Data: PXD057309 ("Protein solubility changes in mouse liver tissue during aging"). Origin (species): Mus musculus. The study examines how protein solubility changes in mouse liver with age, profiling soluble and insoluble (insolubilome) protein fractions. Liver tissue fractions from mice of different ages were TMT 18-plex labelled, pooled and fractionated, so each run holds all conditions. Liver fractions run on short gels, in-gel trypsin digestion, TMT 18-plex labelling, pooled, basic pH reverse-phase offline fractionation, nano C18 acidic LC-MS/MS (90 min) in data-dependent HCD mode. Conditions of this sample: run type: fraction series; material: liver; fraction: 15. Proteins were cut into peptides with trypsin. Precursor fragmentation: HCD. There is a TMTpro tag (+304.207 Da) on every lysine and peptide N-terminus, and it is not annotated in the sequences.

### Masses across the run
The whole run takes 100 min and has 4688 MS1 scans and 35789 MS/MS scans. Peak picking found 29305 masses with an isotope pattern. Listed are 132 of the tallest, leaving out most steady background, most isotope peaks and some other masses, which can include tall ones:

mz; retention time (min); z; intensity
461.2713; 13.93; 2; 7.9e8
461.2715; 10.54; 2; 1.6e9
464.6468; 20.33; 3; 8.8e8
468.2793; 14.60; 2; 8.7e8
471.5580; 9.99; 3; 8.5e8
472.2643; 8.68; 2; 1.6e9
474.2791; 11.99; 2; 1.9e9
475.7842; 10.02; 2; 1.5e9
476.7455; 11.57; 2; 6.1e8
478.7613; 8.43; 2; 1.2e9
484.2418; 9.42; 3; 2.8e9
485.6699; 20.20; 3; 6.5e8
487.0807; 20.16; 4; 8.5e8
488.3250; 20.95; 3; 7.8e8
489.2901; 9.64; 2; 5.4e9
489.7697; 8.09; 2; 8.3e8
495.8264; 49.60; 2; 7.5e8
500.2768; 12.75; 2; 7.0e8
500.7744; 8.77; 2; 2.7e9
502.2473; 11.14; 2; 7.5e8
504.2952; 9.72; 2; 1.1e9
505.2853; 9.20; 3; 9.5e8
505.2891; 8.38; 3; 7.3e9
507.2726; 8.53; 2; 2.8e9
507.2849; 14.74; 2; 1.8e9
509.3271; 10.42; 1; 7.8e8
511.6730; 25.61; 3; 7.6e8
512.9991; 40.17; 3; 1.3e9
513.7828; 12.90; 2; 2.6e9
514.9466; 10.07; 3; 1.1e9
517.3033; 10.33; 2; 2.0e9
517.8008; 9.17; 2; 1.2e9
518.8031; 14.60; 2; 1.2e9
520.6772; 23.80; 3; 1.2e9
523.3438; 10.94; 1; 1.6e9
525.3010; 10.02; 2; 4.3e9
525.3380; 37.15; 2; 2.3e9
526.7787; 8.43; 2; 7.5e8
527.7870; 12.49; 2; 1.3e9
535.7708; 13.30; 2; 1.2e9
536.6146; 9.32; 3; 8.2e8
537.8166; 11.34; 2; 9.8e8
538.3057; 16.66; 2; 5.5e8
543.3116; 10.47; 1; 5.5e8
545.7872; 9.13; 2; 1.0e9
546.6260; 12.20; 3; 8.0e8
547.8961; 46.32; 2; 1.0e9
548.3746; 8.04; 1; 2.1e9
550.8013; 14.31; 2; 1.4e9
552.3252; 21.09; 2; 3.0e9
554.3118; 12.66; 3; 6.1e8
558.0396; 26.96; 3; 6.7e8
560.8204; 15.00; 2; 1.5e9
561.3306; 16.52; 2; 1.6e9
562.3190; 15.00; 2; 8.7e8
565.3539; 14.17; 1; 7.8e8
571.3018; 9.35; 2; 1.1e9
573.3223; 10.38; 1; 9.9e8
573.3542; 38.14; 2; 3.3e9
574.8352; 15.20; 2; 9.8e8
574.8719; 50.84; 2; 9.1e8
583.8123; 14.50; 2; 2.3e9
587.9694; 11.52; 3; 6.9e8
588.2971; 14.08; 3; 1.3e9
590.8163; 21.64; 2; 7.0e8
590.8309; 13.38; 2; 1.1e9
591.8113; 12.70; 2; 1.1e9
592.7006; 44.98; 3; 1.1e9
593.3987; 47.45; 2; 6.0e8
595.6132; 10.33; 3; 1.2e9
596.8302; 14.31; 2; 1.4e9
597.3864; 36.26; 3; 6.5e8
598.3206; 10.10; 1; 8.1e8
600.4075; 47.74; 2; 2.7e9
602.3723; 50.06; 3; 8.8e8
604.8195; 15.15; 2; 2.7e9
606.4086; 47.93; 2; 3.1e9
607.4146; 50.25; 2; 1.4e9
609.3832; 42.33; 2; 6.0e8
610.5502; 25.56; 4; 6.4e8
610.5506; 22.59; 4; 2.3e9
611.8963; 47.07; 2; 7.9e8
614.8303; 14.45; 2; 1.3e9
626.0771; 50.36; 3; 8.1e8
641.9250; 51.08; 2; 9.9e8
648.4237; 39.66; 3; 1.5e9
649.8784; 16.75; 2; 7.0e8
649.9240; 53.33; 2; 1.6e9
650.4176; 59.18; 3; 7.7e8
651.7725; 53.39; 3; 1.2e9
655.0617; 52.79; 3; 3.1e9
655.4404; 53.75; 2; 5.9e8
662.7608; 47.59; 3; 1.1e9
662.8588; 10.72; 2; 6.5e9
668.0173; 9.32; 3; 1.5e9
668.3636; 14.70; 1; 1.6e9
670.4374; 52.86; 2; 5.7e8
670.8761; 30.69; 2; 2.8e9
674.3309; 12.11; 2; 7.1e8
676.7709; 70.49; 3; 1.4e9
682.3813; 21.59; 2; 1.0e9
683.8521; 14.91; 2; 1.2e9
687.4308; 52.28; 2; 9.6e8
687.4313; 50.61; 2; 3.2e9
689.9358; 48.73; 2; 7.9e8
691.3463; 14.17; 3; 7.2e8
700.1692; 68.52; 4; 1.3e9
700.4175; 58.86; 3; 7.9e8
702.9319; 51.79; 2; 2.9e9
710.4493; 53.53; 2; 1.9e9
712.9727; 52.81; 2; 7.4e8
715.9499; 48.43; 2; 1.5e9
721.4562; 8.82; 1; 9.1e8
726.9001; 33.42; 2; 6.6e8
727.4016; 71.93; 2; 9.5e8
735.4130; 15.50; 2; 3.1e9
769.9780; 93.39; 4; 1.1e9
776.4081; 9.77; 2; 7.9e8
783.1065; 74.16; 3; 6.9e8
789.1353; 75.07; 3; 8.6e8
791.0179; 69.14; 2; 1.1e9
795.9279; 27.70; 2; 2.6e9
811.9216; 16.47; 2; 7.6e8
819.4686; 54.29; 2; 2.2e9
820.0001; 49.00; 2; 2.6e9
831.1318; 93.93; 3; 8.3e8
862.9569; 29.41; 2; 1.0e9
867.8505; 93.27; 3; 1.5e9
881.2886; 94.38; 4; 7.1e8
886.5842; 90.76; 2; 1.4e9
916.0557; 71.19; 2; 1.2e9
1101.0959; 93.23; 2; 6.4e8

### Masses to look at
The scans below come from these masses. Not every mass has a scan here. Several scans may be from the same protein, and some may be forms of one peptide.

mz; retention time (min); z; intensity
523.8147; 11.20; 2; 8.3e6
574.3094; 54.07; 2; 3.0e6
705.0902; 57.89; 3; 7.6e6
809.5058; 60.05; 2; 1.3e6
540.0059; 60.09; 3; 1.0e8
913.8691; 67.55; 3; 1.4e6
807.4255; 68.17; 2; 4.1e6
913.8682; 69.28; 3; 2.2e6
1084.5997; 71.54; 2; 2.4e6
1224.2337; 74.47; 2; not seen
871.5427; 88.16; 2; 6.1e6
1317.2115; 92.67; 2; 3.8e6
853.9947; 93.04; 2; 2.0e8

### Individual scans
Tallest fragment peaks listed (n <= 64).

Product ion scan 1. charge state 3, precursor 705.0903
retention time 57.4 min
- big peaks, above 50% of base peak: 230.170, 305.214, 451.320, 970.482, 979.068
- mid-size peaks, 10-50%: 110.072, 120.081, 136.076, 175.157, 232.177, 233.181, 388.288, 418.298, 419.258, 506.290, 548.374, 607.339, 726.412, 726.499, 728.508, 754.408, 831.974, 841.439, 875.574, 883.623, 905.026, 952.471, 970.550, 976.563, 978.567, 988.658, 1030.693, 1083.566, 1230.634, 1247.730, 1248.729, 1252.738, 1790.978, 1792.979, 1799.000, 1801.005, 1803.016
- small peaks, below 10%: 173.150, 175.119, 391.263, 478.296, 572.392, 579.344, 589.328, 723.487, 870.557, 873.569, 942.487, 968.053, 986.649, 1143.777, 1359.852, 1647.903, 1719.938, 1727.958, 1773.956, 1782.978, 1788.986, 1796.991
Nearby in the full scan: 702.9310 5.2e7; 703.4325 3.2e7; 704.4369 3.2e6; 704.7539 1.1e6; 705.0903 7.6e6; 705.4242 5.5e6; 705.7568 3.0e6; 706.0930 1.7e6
Match: NSTFSELFKK
Confidence: almost certain
Peak identities:
y1+ 451.320
y2+ 883.623
y3+ 1030.693
y4+ 1143.777
y4++ 572.392
y6+ 1359.852
b1+ 419.258
b2+ 506.290
b3+ 607.339
b4+ 754.408
b5+ 841.439
b6+ 970.482
b7+ 1083.566
b8+ 1230.634
b9++ 831.974
b3-H2O+ 589.328
b6-H2O+ 952.471
a1+ 391.263
a2+ 478.296
a3+ 579.344
a4+ 726.412
a6+ 942.487
imm F 120.081
whole tag 305.214

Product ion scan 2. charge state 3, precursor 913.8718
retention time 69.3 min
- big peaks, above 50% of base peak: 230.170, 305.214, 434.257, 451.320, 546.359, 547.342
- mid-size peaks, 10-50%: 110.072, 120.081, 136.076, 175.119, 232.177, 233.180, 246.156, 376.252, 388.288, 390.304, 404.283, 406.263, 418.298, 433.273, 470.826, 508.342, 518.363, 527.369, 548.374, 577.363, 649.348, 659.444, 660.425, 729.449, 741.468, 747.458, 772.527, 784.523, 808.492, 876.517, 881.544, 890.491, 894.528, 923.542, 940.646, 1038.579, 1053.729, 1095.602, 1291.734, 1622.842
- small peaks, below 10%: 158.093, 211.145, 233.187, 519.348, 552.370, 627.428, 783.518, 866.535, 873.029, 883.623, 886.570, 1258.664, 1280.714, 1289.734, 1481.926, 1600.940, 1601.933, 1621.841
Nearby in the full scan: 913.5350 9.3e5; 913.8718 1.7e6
Match: EIISFGSGYGGNSLLGKK
Confidence: almost certain
Peak identities:
y1+ 451.320
y2+ 883.623
y3+ 940.646
y3++ 470.826
y4+ 1053.729
y4++ 527.369
y6++ 627.428
y9+ 1481.926
y9++ 741.468
y13++ 923.542
b1+ 434.257
b2+ 547.342
b3+ 660.425
b4+ 747.458
b5+ 894.528
b7+ 1038.579
b8+ 1095.602
b9+ 1258.664
b4-H2O+ 729.449
b5-H2O+ 876.517
a1+ 406.263
a2+ 519.348
a5+ 866.535
imm F 120.081
imm Y 136.076
whole tag 305.214

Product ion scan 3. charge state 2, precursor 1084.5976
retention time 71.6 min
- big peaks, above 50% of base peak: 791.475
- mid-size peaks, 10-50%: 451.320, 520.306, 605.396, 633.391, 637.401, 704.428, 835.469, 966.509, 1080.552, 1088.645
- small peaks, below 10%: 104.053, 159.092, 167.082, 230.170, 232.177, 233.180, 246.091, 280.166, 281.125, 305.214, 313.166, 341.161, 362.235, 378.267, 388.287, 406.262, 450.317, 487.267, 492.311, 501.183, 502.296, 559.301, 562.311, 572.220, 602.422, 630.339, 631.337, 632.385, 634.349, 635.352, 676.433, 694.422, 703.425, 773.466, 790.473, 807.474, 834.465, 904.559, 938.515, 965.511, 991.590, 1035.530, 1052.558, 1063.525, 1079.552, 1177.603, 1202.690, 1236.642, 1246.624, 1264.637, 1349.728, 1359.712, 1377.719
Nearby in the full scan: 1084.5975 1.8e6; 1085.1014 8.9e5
Match: TNLAMMNPSLPGWK
Confidence: almost certain
Peak identities:
y1+ 451.320
y2+ 637.401
y3+ 694.422
y4+ 791.475
y5+ 904.559
y6+ 991.590
y7+ 1088.645
y8+ 1202.690
b1+ 406.262
b2+ 520.306
b3+ 633.391
b4+ 704.428
b5+ 835.469
b6+ 966.509
b7+ 1080.552
b8+ 1177.603
b9+ 1264.637
b10+ 1377.719
y4-H2O+ 773.466
b2-H2O+ 502.296
b7-NH3+ 1063.525
b9-H2O+ 1246.624
b10-H2O+ 1359.712
a1+ 378.267
a2+ 492.311
a3+ 605.396
a4+ 676.433
a5+ 807.474
a6+ 938.515
a7+ 1052.558
a9+ 1236.642
a10+ 1349.728
internal-MN 246.091
internal-PGW 341.161
imm M 104.053
imm W 159.092
whole tag 305.214

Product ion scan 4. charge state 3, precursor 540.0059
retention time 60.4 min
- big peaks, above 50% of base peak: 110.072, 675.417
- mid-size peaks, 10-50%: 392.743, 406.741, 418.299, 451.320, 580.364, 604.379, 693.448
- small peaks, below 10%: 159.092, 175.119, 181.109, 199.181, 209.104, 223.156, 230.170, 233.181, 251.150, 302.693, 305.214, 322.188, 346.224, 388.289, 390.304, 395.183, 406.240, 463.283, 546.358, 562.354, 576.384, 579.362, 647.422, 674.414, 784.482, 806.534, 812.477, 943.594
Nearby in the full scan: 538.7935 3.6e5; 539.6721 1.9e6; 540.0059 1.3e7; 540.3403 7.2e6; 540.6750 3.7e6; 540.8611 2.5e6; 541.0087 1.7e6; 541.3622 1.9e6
Match: LWAHLIEK
Confidence: almost certain
Peak identities:
y1+ 451.320
y2+ 580.364
y3+ 693.448
y4+ 806.534
y5+ 943.594
b1+ 418.299
b2+ 604.379
b3+ 675.417
b4+ 812.477
b4++ 406.741
b5++ 463.283
y2-H2O+ 562.354
a1+ 390.304
a2+ 576.384
a3+ 647.422
a4+ 784.482
internal-AH-CO 181.109
internal-AH 209.104
internal-HL-CO 223.156
internal-HL 251.150
internal-AHL 322.188
internal-WAH 395.183
imm H 110.072
imm W 159.092
whole tag 305.214

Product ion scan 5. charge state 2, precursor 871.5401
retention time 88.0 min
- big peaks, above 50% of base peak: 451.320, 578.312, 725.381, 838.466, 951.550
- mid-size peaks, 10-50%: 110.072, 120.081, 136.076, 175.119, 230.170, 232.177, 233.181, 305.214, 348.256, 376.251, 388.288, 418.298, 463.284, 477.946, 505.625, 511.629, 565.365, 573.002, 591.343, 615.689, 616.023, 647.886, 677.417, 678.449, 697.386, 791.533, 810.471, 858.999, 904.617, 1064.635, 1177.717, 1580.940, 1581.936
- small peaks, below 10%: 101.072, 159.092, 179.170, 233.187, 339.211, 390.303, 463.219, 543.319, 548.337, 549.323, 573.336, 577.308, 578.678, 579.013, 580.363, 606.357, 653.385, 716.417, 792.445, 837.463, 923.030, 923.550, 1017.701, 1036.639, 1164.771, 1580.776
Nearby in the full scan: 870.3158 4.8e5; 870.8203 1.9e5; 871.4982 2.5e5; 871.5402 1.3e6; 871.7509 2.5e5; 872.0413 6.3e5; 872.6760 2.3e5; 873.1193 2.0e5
Match: ASDFLLLLNK
Confidence: almost certain
Peak identities:
y1+ 451.320
y2+ 565.365
y3+ 678.449
y4+ 791.533
y5+ 904.617
y6+ 1017.701
y7+ 1164.771
b1+ 376.251
b2+ 463.284
b3+ 578.312
b4+ 725.381
b5+ 838.466
b6+ 951.550
b7+ 1064.635
b8+ 1177.717
y2-NH3+ 548.337
a1+ 348.256
a4+ 697.386
a5+ 810.471
a6+ 923.550
a7+ 1036.639
internal-SDFL 463.219
imm F 120.081
whole tag 305.214

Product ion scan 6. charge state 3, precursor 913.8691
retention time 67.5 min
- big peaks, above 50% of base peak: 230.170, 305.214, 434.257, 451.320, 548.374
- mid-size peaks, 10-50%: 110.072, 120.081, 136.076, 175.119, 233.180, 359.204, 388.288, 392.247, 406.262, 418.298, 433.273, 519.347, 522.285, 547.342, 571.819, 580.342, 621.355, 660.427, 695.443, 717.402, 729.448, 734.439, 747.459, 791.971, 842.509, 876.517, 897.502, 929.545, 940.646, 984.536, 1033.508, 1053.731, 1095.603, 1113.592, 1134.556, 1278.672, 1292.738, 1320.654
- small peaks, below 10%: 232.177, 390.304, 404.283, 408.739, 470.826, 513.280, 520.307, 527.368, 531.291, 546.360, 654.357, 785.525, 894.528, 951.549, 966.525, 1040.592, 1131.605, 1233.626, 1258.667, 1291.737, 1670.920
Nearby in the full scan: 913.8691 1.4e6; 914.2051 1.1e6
The same precursor as scan 2, but 2 min earlier. Recurring here: that scan's b5+, b8+, b9+, y1+, y3+, y3++, y4+ and y4++.
Match: EIISFGSGYGGNSLLGKK
Confidence: almost certain
Peak identities:
y1+ 451.320
y3+ 940.646
y3++ 470.826
y4+ 1053.731
y4++ 527.368
y15++ 1040.592
b1+ 434.257
b2+ 547.342
b3+ 660.427
b4+ 747.459
b5+ 894.528
b6+ 951.549
b8+ 1095.603
b9+ 1258.667
y11-H2O++ 842.509
b4-H2O+ 729.448
b5-H2O+ 876.517
a1+ 406.262
a2+ 519.347
imm F 120.081
imm Y 136.076
whole tag 305.214
Likely also present: QSTLYSFFPK [z=2] - b2+ 520.307, y2+ 548.374, b3+ 621.355, y3+ 695.443, b4+ 734.439, b5+ 897.502, y5+ 929.545, b6+ 984.536, b7+ 1131.605, b8+ 1278.672

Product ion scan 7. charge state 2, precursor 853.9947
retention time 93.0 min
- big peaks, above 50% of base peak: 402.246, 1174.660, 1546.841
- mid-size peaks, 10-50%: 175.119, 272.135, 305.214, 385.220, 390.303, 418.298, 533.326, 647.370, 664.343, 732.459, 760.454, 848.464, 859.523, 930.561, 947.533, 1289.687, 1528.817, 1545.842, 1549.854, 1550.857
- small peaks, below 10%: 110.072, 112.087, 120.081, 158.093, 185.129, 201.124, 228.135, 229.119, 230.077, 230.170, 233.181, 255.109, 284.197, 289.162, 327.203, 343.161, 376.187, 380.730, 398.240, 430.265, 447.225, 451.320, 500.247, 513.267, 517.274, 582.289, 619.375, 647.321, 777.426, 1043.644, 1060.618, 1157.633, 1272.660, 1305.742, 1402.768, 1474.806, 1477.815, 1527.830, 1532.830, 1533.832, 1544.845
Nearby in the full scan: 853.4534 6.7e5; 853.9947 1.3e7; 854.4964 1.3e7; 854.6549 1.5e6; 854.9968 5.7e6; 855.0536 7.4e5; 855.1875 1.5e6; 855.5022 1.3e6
Match: LDNLVAIFDINR
Confidence: almost certain
Peak identities:
y1+ 175.119
y2+ 289.162
y3+ 402.246
y4+ 517.274
y5+ 664.343
y6+ 777.426
y7+ 848.464
y8+ 947.533
y9+ 1060.618
y10+ 1174.660
y11+ 1289.687
b1+ 418.298
b2+ 533.326
b3+ 647.370
b4+ 760.454
b5+ 859.523
b6+ 930.561
b7+ 1043.644
b9+ 1305.742
y1-NH3+ 158.093
y2-NH3+ 272.135
y3-NH3+ 385.220
y4-NH3+ 500.247
y5-NH3+ 647.321
y10-NH3+ 1157.633
y11-NH3+ 1272.660
a1+ 390.303
a3+ 619.375
a4+ 732.459
internal-AI 185.129
internal-DI-CO 201.124
internal-NL 228.135
internal-DI 229.119
internal-DN 230.077
internal-LVA 284.197
internal-NLV 327.203
internal-DNL 343.161
internal-IFD 376.187
internal-NLVA 398.240
internal-AIFD 447.225
imm R-NH3 112.087
imm F 120.081
whole tag 305.214

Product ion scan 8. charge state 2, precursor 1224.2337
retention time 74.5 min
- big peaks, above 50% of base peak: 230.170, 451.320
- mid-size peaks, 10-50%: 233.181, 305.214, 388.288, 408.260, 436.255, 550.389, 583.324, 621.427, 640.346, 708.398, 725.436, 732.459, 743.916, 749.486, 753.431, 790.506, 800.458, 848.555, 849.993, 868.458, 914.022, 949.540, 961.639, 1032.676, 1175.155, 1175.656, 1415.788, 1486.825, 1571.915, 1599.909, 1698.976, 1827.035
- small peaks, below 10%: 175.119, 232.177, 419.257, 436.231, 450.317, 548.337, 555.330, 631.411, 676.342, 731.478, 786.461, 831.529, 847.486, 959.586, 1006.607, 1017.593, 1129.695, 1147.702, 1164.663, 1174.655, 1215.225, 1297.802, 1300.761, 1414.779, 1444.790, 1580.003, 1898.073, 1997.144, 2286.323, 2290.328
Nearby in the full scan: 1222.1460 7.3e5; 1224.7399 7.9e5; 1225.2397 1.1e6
Match: MFGIDKDAIVQAVK
Confidence: almost certain
Peak identities:
y1+ 451.320
y2+ 550.389
y3+ 621.427
y4+ 749.486
y5+ 848.555
y6+ 961.639
y7+ 1032.676
y8+ 1147.702
y9+ 1580.003
y9++ 790.506
y13++ 1006.607
b1+ 436.255
b2+ 583.324
b3+ 640.346
b4+ 753.431
b5+ 868.458
b6+ 1300.761
b7+ 1415.788
b7++ 708.398
b8+ 1486.825
b8++ 743.916
b9+ 1599.909
b9++ 800.458
b10+ 1698.976
b10++ 849.993
b11+ 1827.035
b11++ 914.022
b12+ 1898.073
b12++ 949.540
b13+ 1997.144
y4-H2O+ 731.478
y4-NH3+ 732.459
y5-NH3+ 831.529
y8-H2O+ 1129.695
a1+ 408.260
a2+ 555.330
a4+ 725.436
a9+ 1571.915
parent-H2O++ 1215.225
internal-DK 548.337
whole tag 305.214

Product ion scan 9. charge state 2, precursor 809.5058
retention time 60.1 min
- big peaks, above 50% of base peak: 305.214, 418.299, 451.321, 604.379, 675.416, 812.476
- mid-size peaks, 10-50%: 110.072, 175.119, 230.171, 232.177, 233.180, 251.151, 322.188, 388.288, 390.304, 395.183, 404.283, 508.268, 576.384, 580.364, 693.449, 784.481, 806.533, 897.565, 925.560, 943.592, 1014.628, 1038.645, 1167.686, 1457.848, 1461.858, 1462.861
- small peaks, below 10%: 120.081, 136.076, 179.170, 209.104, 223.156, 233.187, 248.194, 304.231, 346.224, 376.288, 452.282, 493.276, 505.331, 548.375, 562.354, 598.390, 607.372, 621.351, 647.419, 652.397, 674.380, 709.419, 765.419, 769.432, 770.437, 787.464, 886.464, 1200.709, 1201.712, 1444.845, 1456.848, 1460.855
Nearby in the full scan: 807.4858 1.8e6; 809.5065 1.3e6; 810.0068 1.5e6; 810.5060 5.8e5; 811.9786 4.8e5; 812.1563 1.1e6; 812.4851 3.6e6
The same neutral mass as scan 4, in a different charge state and at about the same time. Shared peaks include that scan's b2+, b3+, b4+, y1+, y2+, y3+, y4+ and y5+.
Match: LWAHLIEK
Confidence: almost certain
Peak identities:
y1+ 451.321
y2+ 580.364
y3+ 693.449
y4+ 806.533
y5+ 943.592
y6+ 1014.628
y7+ 1200.709
b1+ 418.299
b2+ 604.379
b3+ 675.416
b4+ 812.476
b5+ 925.560
b6+ 1038.645
b7+ 1167.686
y2-H2O+ 562.354
a1+ 390.304
a2+ 576.384
a3+ 647.419
a4+ 784.481
a5+ 897.565
internal-AH 209.104
internal-HL-CO 223.156
internal-HL 251.151
internal-AHL 322.188
internal-WAH 395.183
internal-HLIE 493.276
internal-WAHL 508.268
imm H 110.072
whole tag 305.214
y7+ M+1 1201.712

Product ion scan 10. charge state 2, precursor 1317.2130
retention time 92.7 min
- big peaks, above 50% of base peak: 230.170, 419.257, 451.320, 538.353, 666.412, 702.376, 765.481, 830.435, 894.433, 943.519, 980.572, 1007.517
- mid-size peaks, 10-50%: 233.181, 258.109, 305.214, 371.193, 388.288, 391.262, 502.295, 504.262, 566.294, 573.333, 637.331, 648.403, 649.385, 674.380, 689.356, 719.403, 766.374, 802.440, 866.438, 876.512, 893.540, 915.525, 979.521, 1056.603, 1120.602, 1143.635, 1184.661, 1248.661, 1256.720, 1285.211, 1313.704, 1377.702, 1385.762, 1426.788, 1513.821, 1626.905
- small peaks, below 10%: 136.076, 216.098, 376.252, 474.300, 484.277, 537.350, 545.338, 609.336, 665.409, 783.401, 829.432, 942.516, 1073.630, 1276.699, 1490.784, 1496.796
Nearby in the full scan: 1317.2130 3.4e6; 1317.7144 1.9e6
Match: NM[+15.9949]AEQIIQEIYSQVQSK
Confidence: almost certain
Peak identities:
y1+ 451.320
y2+ 538.353
y3+ 666.412
y4+ 765.481
y5+ 893.540
y6+ 980.572
y7+ 1143.635
y8+ 1256.720
y9+ 1385.762
y10+ 1513.821
y11+ 1626.905
b1+ 419.257
b2+ 566.294
b3+ 637.331
b4+ 766.374
b5+ 894.433
b6+ 1007.517
b7+ 1120.602
b8+ 1248.661
b9+ 1377.702
b10+ 1490.784
y3-H2O+ 648.403
y3-NH3+ 649.385
y5-NH3+ 876.512
y10-NH3+ 1496.796
b2-CH4SO+ 502.295
b3-CH4SO+ 573.333
b4-CH4SO+ 702.376
b5-CH4SO+ 830.435
b6-CH4SO+ 943.519
b7-CH4SO+ 1056.603
b8-CH4SO+ 1184.661
b9-CH4SO+ 1313.704
b10-CH4SO+ 1426.788
a1+ 391.262
a3+ 609.336
a5+ 866.438
a6+ 979.521
parent-CH4SO++ 1285.211
internal-SQ 216.098
internal-EQ 258.109
internal-EQI 371.193
internal-EQII 484.277
imm Y 136.076
whole tag 305.214

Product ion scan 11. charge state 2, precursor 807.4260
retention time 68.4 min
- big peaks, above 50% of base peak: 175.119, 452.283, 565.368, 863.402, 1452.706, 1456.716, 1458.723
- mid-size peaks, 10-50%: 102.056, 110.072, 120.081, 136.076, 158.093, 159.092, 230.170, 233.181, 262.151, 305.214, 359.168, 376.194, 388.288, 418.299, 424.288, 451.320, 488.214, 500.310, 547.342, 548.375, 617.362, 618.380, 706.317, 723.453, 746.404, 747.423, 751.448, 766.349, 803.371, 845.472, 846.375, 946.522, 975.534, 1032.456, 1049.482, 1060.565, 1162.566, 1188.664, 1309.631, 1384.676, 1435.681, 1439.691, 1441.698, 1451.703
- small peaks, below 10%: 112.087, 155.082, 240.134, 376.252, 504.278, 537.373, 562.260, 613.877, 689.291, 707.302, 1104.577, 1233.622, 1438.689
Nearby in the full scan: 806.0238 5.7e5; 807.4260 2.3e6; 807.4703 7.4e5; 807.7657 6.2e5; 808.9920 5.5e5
Match: FLWPGFGENSR
Confidence: almost certain
Peak identities:
y1+ 175.119
y2+ 262.151
y3+ 376.194
y5+ 562.260
y7+ 766.349
y8+ 863.402
y9+ 1049.482
y10+ 1162.566
b1+ 452.283
b2+ 565.368
b3+ 751.448
y1-NH3+ 158.093
y3-NH3+ 359.168
y4-NH3+ 488.214
y8-NH3+ 846.375
y9-NH3+ 1032.456
a1+ 424.288
a2+ 537.373
a3+ 723.453
internal-PG 155.082
imm E 102.056
imm R-NH3 112.087
imm F 120.081
imm W 159.092
whole tag 305.214

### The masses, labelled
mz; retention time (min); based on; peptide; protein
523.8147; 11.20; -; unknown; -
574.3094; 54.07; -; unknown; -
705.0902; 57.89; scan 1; NSTFSELFKK; Tkt
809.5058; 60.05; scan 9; LWAHLIEK; Mmut
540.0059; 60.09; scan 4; LWAHLIEK; Mmut
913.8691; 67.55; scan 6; EIISFGSGYGGNSLLGKK; Pck1
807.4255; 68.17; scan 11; FLWPGFGENSR; Pck1
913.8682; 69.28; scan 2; EIISFGSGYGGNSLLGKK; Pck1
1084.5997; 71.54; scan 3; TNLAMMNPSLPGWK; Pck1
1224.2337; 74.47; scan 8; MFGIDKDAIVQAVK; Tkt
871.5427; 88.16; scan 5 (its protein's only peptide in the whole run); ASDFLLLLNK; Rp2 (rests on one peptide)
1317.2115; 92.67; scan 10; NM[+15.9949]AEQIIQEIYSQVQSK; Tkt
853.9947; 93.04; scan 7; LDNLVAIFDINR; Tkt

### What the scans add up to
- Scans 1, 7, 8 and 10: 4 peptides of Transketolase (Tkt, P40142). These scans cover residues 175-186, 265-281, 344-353 and 604-617 of its 623 residues.
- Scans 2, 3, 6 and 11: 3 peptides of Phosphoenolpyruvate carboxykinase, cytosolic [GTP] (Pck1, Q9Z2V4). These scans cover residues 227-244, 291-304 and 525-535 of its 622 residues.